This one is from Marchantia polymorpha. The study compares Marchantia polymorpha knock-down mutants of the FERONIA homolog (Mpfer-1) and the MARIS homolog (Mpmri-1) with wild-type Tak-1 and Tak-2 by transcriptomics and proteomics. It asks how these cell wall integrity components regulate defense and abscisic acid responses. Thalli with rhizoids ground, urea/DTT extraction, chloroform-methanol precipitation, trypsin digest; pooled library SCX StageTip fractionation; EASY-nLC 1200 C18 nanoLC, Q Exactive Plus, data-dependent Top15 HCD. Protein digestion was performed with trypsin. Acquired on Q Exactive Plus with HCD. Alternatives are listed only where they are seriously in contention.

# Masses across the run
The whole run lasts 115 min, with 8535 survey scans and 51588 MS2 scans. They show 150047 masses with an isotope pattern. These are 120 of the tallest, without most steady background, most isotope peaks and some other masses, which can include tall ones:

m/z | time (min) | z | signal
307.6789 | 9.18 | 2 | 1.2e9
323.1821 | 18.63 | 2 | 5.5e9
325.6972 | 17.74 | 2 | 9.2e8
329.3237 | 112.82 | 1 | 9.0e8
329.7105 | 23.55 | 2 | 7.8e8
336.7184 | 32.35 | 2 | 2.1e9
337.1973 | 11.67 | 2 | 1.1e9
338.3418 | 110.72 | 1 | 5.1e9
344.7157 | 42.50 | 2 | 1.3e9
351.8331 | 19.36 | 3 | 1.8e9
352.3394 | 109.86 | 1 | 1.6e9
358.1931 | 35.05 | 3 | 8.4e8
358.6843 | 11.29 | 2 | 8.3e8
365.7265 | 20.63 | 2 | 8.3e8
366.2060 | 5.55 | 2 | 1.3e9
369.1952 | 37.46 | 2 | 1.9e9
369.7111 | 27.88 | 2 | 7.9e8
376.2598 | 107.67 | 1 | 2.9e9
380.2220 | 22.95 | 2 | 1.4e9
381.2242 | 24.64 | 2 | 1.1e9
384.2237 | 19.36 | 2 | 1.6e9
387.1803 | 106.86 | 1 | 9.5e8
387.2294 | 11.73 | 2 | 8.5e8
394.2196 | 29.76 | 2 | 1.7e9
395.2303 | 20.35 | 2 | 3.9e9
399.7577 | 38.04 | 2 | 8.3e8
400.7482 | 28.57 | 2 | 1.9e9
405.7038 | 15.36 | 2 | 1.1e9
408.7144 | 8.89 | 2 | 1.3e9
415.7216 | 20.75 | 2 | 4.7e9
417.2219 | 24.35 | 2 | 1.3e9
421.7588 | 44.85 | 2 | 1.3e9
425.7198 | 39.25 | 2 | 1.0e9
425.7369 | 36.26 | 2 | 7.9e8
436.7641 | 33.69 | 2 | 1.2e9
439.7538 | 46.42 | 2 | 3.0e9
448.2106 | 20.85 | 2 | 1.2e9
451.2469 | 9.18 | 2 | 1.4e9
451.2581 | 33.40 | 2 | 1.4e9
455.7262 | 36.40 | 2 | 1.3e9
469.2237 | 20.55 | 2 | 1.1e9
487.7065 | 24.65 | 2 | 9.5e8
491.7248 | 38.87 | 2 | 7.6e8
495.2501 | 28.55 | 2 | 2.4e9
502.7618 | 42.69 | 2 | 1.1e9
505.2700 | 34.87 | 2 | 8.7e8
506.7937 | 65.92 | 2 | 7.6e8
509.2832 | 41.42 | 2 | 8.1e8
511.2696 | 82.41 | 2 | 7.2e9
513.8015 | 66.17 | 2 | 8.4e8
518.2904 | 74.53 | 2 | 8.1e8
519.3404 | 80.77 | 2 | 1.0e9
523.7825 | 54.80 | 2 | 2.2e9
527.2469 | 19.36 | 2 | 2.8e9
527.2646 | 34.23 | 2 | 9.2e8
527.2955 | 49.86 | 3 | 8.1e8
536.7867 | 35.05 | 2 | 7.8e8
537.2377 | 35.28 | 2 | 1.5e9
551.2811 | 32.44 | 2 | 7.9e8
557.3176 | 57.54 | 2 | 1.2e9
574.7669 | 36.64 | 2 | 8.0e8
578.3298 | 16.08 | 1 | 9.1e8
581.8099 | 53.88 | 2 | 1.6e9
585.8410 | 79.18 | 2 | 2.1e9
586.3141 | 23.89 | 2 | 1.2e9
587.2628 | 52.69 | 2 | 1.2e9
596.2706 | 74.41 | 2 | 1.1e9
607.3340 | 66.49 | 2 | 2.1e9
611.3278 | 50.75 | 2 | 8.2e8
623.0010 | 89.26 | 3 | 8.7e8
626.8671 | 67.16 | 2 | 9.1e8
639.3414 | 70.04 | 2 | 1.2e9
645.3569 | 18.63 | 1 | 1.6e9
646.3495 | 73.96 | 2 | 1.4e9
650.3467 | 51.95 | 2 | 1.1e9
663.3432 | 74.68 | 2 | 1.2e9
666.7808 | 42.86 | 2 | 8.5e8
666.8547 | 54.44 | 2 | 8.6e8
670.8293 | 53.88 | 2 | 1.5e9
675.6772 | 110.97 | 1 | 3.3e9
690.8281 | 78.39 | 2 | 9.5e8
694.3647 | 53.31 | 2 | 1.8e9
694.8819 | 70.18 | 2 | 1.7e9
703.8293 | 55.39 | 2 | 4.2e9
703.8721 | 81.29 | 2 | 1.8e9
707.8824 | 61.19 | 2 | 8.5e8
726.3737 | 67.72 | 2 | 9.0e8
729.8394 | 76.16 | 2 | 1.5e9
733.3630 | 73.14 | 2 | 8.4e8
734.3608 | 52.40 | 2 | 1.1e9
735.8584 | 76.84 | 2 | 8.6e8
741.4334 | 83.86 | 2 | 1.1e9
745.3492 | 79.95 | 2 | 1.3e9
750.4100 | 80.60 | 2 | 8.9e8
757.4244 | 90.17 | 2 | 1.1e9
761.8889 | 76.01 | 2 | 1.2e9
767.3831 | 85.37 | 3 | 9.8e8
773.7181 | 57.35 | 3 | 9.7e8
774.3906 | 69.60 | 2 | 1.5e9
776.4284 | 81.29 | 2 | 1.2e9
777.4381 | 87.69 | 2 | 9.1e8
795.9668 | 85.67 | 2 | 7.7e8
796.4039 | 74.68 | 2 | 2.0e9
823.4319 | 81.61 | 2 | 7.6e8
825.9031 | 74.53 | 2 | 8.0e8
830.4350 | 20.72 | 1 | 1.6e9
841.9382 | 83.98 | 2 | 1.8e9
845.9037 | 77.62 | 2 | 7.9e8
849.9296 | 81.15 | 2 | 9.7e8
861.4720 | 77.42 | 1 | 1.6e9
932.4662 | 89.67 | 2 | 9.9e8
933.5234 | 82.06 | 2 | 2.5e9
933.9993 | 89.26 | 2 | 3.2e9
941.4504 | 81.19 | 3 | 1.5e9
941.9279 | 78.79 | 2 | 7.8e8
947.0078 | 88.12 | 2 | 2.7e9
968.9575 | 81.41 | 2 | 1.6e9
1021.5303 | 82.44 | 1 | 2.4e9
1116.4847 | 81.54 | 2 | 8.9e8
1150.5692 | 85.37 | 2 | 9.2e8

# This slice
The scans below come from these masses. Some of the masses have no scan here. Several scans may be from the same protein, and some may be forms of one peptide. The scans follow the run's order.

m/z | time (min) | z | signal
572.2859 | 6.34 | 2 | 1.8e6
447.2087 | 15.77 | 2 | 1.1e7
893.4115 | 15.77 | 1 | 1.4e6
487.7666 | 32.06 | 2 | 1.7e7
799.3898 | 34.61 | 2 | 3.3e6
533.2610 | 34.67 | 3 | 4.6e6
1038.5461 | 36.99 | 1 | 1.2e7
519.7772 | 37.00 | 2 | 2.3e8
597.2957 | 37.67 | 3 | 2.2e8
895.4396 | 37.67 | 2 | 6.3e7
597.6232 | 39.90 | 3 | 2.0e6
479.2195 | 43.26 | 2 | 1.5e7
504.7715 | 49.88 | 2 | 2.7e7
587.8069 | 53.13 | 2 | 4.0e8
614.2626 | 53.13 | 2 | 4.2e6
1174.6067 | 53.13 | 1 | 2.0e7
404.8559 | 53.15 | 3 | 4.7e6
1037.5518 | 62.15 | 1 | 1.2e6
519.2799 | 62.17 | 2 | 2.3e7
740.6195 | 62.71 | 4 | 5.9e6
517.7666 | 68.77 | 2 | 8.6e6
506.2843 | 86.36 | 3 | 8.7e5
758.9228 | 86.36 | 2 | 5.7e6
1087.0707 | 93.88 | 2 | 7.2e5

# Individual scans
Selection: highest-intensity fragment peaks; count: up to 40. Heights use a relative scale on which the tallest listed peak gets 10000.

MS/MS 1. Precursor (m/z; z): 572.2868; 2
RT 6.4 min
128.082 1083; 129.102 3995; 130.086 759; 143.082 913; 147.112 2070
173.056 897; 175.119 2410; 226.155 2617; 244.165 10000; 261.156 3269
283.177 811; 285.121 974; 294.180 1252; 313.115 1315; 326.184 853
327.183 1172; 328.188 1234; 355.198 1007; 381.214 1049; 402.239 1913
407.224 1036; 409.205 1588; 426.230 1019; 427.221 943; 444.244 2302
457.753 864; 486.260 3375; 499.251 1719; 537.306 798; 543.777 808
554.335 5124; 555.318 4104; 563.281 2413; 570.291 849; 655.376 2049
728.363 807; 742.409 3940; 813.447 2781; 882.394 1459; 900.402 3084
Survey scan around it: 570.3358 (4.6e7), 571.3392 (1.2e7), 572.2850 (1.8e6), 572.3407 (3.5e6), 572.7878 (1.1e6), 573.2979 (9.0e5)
Marked peaks: 147.11 -> y1 +K; 244.17 -> y2 +P; 655.38 -> y6; 328.19 -> y6^2; 742.41 -> y7 +S; 813.45 -> y8 +A; 407.22 -> y8^2; 457.75 -> y9^2 +T; 486.26 -> y10^2 +G; 543.78 -> y11^2 +N[Deamidated]; 173.06 -> b2 +GN[Deamidated]; 900.40 -> b10; 129.10 -> y1-18; 130.09 -> y1-17; 226.16 -> y2-18; 355.20 -> y3-18; 313.12 -> b4-18; 882.39 -> b10-18; 563.28 -> precursor-18^2; 283.18 -> int. GPK
Match: GN[Deamidated]GTASGPKEPK
Match confidence: very high
Source protein: LysM domain-containing protein (AXG93_4443s1020, A0A176VVJ9)

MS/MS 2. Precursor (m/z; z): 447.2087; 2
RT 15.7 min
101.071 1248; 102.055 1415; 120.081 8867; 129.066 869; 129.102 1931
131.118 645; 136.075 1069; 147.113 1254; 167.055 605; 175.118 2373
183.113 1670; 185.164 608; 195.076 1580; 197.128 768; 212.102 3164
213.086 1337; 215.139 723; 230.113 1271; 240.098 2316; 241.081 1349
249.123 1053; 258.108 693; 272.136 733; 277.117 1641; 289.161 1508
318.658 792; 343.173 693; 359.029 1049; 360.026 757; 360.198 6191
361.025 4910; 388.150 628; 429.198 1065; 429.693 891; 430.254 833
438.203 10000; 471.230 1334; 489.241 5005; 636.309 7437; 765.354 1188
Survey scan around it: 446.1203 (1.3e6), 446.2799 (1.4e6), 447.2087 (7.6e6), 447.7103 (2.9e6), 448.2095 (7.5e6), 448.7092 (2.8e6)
Marked peaks: 175.12 -> y1 +R; 289.16 -> y2 +N; 360.20 -> y3 +A; 489.24 -> y4 +E; 636.31 -> y5 +F; 318.66 -> y5^2; 765.35 -> y6 +E; 258.11 -> b2 +QE; 272.14 -> y2-17; 343.17 -> y3-17; 471.23 -> y4-18; 240.10 -> b2-18; 241.08 -> b2-17; 388.15 -> b3-17; 101.07 -> a1; 230.11 -> a2; 438.20 -> precursor-18^2; 249.12 -> int. EF-28; 277.12 -> int. EF; 102.06 -> E immonium; 120.08 -> F immonium
Match: QEFEANR
Match confidence: very high
Source protein: Complex 1 LYR protein domain-containing protein (AXG93_3911s1440, A0A176W4J8)

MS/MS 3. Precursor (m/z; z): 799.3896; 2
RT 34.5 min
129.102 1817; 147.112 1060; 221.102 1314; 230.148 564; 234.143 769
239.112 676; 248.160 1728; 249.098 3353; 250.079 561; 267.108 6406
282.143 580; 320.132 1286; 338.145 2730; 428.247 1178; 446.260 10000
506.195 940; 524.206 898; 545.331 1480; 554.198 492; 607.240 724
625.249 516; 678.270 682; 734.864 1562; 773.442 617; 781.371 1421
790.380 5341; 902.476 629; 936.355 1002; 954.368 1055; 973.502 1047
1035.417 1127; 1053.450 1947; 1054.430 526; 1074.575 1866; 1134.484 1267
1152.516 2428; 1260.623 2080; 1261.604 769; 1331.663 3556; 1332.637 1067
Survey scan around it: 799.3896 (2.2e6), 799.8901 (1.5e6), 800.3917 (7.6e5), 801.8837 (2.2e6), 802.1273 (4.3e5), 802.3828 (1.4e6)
Marked peaks: 147.11 -> y1 +K; 248.16 -> y2 +T; 446.26 -> y4 +PT; 545.33 -> y5 +V; 773.44 -> y7 +EV; 902.48 -> y8 +E; 973.50 -> y9 +A; 1074.58 -> y10 +T; 1260.62 -> y12 +GE; 1331.66 -> y13 +A; 734.86 -> y14^2 +H; 267.11 -> b2 +EH; 338.15 -> b3 +A; 524.21 -> b5 +GE; 625.25 -> b6 +T; 954.37 -> b9 +AEE; 1053.45 -> b10 +V; 1152.52 -> b11 +V; 129.10 -> y1-18; 230.15 -> y2-18; 428.25 -> y4-18; 249.10 -> b2-18; 320.13 -> b3-18; 506.20 -> b5-18; 607.24 -> b6-18; 936.36 -> b9-18; 1035.42 -> b10-18; 1134.48 -> b11-18; 239.11 -> a2; 790.38 -> precursor-18^2
Match: EHAGETAEEVVPTTK
Match confidence: very high
Source protein: Complex 1 LYR protein domain-containing protein (AXG93_3911s1440, A0A176W4J8)

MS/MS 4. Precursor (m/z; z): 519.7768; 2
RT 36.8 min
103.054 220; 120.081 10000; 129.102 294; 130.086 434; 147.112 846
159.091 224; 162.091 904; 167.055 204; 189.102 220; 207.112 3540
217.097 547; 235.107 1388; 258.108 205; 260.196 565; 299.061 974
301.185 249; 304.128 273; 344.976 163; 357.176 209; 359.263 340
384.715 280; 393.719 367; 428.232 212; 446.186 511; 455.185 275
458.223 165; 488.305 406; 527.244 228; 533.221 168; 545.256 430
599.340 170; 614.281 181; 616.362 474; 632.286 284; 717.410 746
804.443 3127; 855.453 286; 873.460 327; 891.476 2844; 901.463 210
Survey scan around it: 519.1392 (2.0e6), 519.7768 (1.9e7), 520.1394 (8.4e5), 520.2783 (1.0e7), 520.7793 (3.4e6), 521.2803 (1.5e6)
Marked peaks: 147.11 -> y1 +K; 260.20 -> y2 +I; 359.26 -> y3 +V; 488.31 -> y4 +E; 616.36 -> y5 +Q; 717.41 -> y6 +T; 804.44 -> y7 +S; 891.48 -> y8 +S; 235.11 -> b2 +FS; 129.10 -> y1-18; 130.09 -> y1-17; 599.34 -> y5-17; 393.72 -> y7-18^2; 873.46 -> y8-18; 217.10 -> b2-18; 304.13 -> b3-18; 207.11 -> a2; 258.11 -> int. QE; 357.18 -> int. QEV; 446.19 -> int. STQE; 458.22 -> int. TQEV; 120.08 -> F immonium
Match: FSSTQEVIK
Match confidence: very high
Source protein: Aldehyde dehydrogenase domain-containing protein (AXG93_3825s1230, A0A176W9A7)

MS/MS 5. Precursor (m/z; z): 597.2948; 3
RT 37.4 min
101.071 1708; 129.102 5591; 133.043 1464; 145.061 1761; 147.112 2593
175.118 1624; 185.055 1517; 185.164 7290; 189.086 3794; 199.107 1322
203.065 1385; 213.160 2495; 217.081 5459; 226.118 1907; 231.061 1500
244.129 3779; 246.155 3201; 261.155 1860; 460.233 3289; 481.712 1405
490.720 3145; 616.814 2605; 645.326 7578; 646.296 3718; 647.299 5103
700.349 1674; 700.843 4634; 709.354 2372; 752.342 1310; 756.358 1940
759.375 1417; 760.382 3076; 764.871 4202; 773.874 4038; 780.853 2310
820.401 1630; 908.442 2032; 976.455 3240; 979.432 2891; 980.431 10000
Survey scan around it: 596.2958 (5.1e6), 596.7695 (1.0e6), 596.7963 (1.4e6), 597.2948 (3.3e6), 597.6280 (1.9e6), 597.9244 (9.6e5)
Marked peaks: 147.11 -> y1 +K; 261.16 -> y2 +N; 908.44 -> y7; 616.81 -> y10^2 +PQV; 645.33 -> y11^2 +G; 709.35 -> y12^2 +Q; 773.87 -> y13^2 +E; 145.06 -> b2 +SG; 244.13 -> b3 +V; 129.10 -> y1-18; 700.35 -> y12-18^2; 700.84 -> y12-17^2; 764.87 -> y13-18^2; 226.12 -> b3-18; 979.43 -> b10-18; 980.43 -> b10-17; 756.36 -> b14-18^2; 101.07 -> Q immonium
Match: SGVEQGPQVDKEQFNK
Match confidence: very high
Source protein: Aldehyde dehydrogenase domain-containing protein (AXG93_3825s1230, A0A176W9A7)

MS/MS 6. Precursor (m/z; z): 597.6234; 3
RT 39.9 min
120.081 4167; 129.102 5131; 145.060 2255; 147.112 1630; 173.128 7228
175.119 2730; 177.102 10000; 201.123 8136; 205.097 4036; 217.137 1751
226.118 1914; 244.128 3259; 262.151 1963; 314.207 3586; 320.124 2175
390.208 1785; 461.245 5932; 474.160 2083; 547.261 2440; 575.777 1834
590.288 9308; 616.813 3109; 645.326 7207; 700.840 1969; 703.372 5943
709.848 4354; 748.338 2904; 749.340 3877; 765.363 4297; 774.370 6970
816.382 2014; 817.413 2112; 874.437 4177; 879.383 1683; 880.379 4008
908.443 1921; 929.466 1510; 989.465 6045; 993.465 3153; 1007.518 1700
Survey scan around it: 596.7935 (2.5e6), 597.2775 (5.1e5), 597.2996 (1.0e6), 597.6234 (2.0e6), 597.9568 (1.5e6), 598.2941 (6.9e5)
Against scan 5, the neutral mass is about 0.99 Da heavier. The peaks in common include scan 5's b2, b3, y1, y7, y10^2 and y11^2. Shifted by that mass, divided by the ion's charge: scan 5's y12^2 to 709.85, y13^2 to 774.37.
Marked peaks: 147.11 -> y1 +K; 908.44 -> y7; 1007.52 -> y8 +V; 616.81 -> y10^2 +PQ; 645.33 -> y11^2 +G; 709.85 -> y12^2 +Q[Deamidated]; 774.37 -> y13^2 +E; 145.06 -> b2 +SG; 244.13 -> b3 +V; 129.10 -> y1-18; 700.84 -> y12-18^2; 765.36 -> y13-18^2; 226.12 -> b3-18; 120.08 -> F immonium
Match: SGVEQ[Deamidated]GPQVDKEQFNK
Match confidence: very high
Source protein: Aldehyde dehydrogenase domain-containing protein (AXG93_3825s1230, A0A176W9A7)

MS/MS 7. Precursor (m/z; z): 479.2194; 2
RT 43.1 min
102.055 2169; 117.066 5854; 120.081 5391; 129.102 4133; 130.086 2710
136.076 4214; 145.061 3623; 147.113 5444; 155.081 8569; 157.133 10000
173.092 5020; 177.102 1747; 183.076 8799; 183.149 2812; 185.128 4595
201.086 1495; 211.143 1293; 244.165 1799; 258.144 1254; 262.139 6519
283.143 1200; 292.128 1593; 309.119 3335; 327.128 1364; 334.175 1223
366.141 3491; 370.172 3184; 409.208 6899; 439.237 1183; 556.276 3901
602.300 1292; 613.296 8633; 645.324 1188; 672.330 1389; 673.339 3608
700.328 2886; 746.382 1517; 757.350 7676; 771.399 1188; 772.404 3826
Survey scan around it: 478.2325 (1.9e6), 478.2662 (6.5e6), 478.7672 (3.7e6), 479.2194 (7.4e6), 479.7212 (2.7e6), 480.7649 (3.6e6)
Marked peaks: 147.11 -> y1 +K; 262.14 -> y2 +D; 409.21 -> y3 +F; 556.28 -> y4 +F; 613.30 -> y5 +G; 700.33 -> y6 +S; 757.35 -> y7 +G; 201.09 -> b2 +EA; 129.10 -> y1-18; 130.09 -> y1-17; 370.17 -> y7-18^2; 183.08 -> b2-18; 327.13 -> b4-18; 102.06 -> a1; 173.09 -> a2; 117.07 -> int. GS-28; 145.06 -> int. GS; 292.13 -> int. SGF; 120.08 -> F immonium
Match: EAGSGFFDK
Match confidence: very high
Source protein: LysM domain-containing protein (AXG93_4443s1020, A0A176VVJ9)

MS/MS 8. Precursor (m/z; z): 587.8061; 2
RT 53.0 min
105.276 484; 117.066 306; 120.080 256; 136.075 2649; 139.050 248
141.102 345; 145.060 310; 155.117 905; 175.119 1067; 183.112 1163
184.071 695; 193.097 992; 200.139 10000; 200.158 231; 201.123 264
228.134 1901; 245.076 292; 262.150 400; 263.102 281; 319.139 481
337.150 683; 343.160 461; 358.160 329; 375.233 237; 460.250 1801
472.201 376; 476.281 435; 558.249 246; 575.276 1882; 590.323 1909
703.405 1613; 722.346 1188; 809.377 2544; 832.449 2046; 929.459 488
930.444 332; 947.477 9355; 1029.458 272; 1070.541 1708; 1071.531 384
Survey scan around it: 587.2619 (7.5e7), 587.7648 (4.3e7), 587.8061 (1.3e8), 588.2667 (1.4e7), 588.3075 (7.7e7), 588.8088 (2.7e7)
Marked peaks: 175.12 -> y1 +R; 262.15 -> y2 +S; 375.23 -> y3 +L; 476.28 -> y4 +T; 590.32 -> y5 +N; 703.41 -> y6 +I; 832.45 -> y7 +E; 947.48 -> y8 +D; 228.13 -> b2 +NI; 343.16 -> b3 +D; 472.20 -> b4 +E; 929.46 -> y8-18; 930.44 -> y8-17; 200.14 -> a2; 183.11 -> int. LS-18; 201.12 -> int. LS; 245.08 -> int. DE; 358.16 -> int. IDE
Match: NIDEINTLSR
Match confidence: very high
Source protein: Aldehyde dehydrogenase domain-containing protein (AXG93_3825s1230, A0A176W9A7)

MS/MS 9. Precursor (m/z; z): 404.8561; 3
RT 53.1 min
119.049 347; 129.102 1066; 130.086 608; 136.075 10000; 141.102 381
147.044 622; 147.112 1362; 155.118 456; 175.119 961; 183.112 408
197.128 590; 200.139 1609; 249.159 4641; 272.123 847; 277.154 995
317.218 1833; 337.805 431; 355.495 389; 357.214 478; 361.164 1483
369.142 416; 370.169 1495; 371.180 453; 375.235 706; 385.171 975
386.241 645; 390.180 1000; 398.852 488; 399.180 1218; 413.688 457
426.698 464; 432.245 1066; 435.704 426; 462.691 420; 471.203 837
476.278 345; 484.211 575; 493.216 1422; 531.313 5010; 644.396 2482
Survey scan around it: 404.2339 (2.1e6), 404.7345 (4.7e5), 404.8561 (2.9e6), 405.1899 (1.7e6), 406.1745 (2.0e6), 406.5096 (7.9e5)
Compared with scan 8, the neutral mass is about 37.95 Da heavier. Recurring here: scan 8's y1, y3 and y4.
Marked peaks: 175.12 -> y1 +R; 375.24 -> y3 +LS; 476.28 -> y4 +T; 435.70 -> y7^2 +E[Cation:Ca]IN; 493.22 -> y8^2 +D; 426.70 -> y7-18^2; 484.21 -> y8-18^2; 200.14 -> a2; 398.85 -> precursor-18^3; 399.18 -> precursor-17^3
Match: NIDEINTLSR, carrying a calcium ion in place of two protons (+37.947 Da) at an undetermined site
Match confidence: low
Source protein: Aldehyde dehydrogenase domain-containing protein (AXG93_3825s1230, A0A176W9A7), if the peptide is right

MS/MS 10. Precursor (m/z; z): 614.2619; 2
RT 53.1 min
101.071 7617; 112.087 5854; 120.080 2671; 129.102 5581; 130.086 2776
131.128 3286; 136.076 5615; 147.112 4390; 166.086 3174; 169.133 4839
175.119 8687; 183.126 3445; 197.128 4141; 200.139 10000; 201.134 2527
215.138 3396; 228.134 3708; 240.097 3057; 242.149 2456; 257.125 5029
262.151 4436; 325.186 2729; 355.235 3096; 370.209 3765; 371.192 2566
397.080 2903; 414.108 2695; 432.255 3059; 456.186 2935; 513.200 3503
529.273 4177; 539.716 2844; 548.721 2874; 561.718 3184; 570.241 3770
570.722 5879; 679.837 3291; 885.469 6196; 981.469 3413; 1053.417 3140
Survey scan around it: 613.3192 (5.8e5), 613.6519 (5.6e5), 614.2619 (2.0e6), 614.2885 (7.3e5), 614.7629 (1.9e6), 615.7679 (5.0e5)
Marked peaks: nothing assigned
Match: no reliable match

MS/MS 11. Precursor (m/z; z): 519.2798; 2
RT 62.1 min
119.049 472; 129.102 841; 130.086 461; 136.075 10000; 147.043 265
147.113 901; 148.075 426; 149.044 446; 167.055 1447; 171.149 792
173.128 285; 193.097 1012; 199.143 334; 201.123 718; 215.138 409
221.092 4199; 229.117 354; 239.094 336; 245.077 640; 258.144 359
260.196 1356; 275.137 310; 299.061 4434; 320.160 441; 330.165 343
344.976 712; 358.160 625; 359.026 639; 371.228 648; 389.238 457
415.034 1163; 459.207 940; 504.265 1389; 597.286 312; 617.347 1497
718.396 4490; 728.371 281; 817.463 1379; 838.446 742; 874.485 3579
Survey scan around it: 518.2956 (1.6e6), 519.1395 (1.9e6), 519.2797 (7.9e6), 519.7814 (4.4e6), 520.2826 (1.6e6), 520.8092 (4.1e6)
Marked peaks: 147.11 -> y1 +K; 260.20 -> y2 +I; 389.24 -> y3 +E; 504.27 -> y4 +D; 617.35 -> y5 +I; 718.40 -> y6 +T; 817.46 -> y7 +V; 874.49 -> y8 +G; 221.09 -> b2 +YG; 320.16 -> b3 +V; 129.10 -> y1-18; 130.09 -> y1-17; 371.23 -> y3-18; 193.10 -> a2; 173.13 -> int. VT-28; 201.12 -> int. VT; 215.14 -> int. TI; 229.12 -> int. ID; 245.08 -> int. DE; 258.14 -> int. GVT; 330.17 -> int. TID; 358.16 -> int. IDE; 459.21 -> int. TIDE; 136.08 -> Y immonium
Match: YGVTIDEIK
Match confidence: very high
Source protein: LysM domain-containing protein (AXG93_4443s1020, A0A176VVJ9)

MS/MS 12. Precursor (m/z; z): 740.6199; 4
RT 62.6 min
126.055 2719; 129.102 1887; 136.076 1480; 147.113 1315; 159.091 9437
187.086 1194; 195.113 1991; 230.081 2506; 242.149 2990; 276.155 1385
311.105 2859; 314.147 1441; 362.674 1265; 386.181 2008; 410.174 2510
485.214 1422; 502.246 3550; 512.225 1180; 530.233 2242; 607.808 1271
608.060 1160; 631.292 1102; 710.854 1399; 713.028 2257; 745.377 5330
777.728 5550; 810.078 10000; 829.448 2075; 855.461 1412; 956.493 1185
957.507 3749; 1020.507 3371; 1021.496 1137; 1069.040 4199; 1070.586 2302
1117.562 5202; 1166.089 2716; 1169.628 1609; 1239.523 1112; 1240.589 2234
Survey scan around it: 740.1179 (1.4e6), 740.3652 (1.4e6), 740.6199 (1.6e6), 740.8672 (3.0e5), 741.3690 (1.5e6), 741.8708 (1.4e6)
Marked peaks: nothing assigned
Match: none found

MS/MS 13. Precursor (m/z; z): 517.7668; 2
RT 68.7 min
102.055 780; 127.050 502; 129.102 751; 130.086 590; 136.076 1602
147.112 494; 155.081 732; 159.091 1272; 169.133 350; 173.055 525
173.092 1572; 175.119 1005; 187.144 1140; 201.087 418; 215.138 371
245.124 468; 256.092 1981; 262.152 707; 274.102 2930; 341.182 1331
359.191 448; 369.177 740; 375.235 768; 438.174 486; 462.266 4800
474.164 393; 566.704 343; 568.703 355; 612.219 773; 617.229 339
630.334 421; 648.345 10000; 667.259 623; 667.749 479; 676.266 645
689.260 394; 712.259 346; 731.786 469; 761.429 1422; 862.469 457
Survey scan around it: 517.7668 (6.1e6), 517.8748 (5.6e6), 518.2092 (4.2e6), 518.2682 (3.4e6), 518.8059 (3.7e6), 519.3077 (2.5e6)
Marked peaks: 175.12 -> y1 +R; 262.15 -> y2 +S; 375.24 -> y3 +I; 462.27 -> y4 +S; 648.35 -> y5 +W; 761.43 -> y6 +L; 862.47 -> y7 +T; 173.06 -> b2 +GD; 274.10 -> b3 +T; 245.12 -> y2-17; 630.33 -> y5-18; 256.09 -> b3-18; 369.18 -> b4-18; 187.14 -> int. TL-28; 215.14 -> int. TL; 159.09 -> W immonium
Match: GDTLWSISR
Match confidence: very high
Source protein: LysM domain-containing protein (AXG93_4443s1020, A0A176VVJ9)

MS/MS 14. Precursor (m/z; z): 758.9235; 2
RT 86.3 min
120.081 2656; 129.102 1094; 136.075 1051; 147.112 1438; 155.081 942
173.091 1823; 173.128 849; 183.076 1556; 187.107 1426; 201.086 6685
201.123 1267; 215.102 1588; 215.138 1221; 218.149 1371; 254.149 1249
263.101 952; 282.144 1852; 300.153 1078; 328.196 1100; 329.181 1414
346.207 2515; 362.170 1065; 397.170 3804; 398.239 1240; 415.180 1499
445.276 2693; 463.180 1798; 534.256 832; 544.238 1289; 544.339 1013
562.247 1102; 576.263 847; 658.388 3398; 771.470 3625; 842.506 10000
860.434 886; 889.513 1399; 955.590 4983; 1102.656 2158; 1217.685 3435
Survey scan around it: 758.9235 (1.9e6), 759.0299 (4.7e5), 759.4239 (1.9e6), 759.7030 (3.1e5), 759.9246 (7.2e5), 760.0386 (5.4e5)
Marked peaks: 147.11 -> y1 +K; 218.15 -> y2 +A; 346.21 -> y3 +Q; 445.28 -> y4 +V; 544.34 -> y5 +V; 658.39 -> y6 +N; 771.47 -> y7 +L; 842.51 -> y8 +A; 955.59 -> y9 +I; 1102.66 -> y10 +F; 1217.69 -> y11 +D; 201.09 -> b2 +EA; 300.15 -> b3 +V; 415.18 -> b4 +D; 562.25 -> b5 +F; 129.10 -> y1-18; 201.12 -> y2-17; 328.20 -> y3-18; 329.18 -> y3-17; 183.08 -> b2-18; 282.14 -> b3-18; 397.17 -> b4-18; 544.24 -> b5-18; 173.09 -> a2; 534.26 -> a5; 187.11 -> int. VD-28; 215.10 -> int. VD; 263.10 -> int. DF; 362.17 -> int. VDF; 398.24 -> int. ALNV; 120.08 -> F immonium
Match: EAVDFIALNVVQAK
Match confidence: very high
Source protein: Complex 1 LYR protein domain-containing protein (AXG93_3911s1440, A0A176W4J8)

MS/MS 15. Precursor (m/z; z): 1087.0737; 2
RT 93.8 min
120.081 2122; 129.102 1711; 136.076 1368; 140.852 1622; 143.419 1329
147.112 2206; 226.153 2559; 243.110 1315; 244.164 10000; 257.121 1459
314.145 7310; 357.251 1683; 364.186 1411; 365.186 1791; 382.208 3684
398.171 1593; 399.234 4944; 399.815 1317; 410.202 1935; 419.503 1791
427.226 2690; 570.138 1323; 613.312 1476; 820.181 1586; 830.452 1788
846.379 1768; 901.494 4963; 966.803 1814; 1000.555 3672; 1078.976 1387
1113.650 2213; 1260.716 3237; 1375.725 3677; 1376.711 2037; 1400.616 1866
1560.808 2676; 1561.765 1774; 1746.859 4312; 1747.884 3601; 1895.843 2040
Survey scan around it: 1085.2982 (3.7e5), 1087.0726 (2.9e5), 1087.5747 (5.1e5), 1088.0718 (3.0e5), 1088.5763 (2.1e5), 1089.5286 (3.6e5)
Marked peaks: 147.11 -> y1 +K; 244.16 -> y2 +P; 357.25 -> y3 +I; 830.45 -> y8; 901.49 -> y9 +A; 1000.56 -> y10 +V; 1113.65 -> y11 +I; 1260.72 -> y12 +F; 1375.73 -> y13 +D; 1560.81 -> y15 +NA; 257.12 -> b3 +AAN; 314.15 -> b4 +G; 427.23 -> b5 +I; 613.31 -> b6 +W; 129.10 -> y1-18; 226.15 -> y2-18; 410.20 -> b5-17; 399.23 -> a5; 243.11 -> int. ANG; 120.08 -> F immonium
Match: AANGIWNADFIVAGDTISIPK
Match confidence: very high
Source protein: LysM domain-containing protein (AXG93_4443s1020, A0A176VVJ9)

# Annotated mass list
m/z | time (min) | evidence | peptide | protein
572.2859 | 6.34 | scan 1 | GN[Deamidated]GTASGPKEPK | LysM domain-containing protein (A0A176VVJ9)
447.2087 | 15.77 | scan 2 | QEFEANR | Complex 1 LYR protein domain-containing protein (A0A176W4J8)
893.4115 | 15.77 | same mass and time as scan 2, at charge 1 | QEFEANR | Complex 1 LYR protein domain-containing protein (A0A176W4J8)
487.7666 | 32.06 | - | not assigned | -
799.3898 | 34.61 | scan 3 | EHAGETAEEVVPTTK | Complex 1 LYR protein domain-containing protein (A0A176W4J8)
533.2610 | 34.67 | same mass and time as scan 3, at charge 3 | EHAGETAEEVVPTTK | Complex 1 LYR protein domain-containing protein (A0A176W4J8)
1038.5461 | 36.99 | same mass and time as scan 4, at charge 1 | FSSTQEVIK | Aldehyde dehydrogenase domain-containing protein (A0A176W9A7)
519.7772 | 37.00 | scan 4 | FSSTQEVIK | Aldehyde dehydrogenase domain-containing protein (A0A176W9A7)
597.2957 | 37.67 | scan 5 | SGVEQGPQVDKEQFNK | Aldehyde dehydrogenase domain-containing protein (A0A176W9A7)
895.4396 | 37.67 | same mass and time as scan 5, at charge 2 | SGVEQGPQVDKEQFNK | Aldehyde dehydrogenase domain-containing protein (A0A176W9A7)
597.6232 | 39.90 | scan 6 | SGVEQ[Deamidated]GPQVDKEQFNK | Aldehyde dehydrogenase domain-containing protein (A0A176W9A7)
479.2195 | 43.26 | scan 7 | EAGSGFFDK | LysM domain-containing protein (A0A176VVJ9)
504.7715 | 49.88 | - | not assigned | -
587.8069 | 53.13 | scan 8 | NIDEINTLSR | Aldehyde dehydrogenase domain-containing protein (A0A176W9A7)
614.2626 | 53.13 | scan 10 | not assigned | -
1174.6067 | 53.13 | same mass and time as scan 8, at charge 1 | NIDEINTLSR | Aldehyde dehydrogenase domain-containing protein (A0A176W9A7)
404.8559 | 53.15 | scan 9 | NIDEINTLSR plus a calcium ion in place of two protons (+37.947 Da), site not determined (uncertain) | Aldehyde dehydrogenase domain-containing protein (A0A176W9A7), if the peptide is right
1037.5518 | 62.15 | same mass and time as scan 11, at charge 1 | YGVTIDEIK | LysM domain-containing protein (A0A176VVJ9)
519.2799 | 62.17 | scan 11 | YGVTIDEIK | LysM domain-containing protein (A0A176VVJ9)
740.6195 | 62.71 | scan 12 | not assigned | -
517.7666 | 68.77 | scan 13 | GDTLWSISR | LysM domain-containing protein (A0A176VVJ9)
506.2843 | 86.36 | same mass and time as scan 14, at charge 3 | EAVDFIALNVVQAK | Complex 1 LYR protein domain-containing protein (A0A176W4J8)
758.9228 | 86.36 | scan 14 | EAVDFIALNVVQAK | Complex 1 LYR protein domain-containing protein (A0A176W4J8)
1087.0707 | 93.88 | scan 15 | AANGIWNADFIVAGDTISIPK | LysM domain-containing protein (A0A176VVJ9)

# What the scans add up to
- Scans 1, 7, 11, 13 and 15: 5 peptides of LysM domain-containing protein (AXG93_4443s1020, A0A176VVJ9). These scans cover residues 6-17, 252-260, 329-337 and 339-368 of its 368 residues.
- Scans 2, 3 and 14: 3 peptides of Complex 1 LYR protein domain-containing protein (AXG93_3911s1440, A0A176W4J8). These scans cover residues 42-48, 65-78 and 92-106 of its 113 residues.
- Scans 4, 5, 6 and 8: 3 peptides of Aldehyde dehydrogenase domain-containing protein (AXG93_3825s1230, A0A176W9A7). These scans cover residues 390-405, 463-471 and 488-497 of its 554 residues. Scan 9 may belong here too.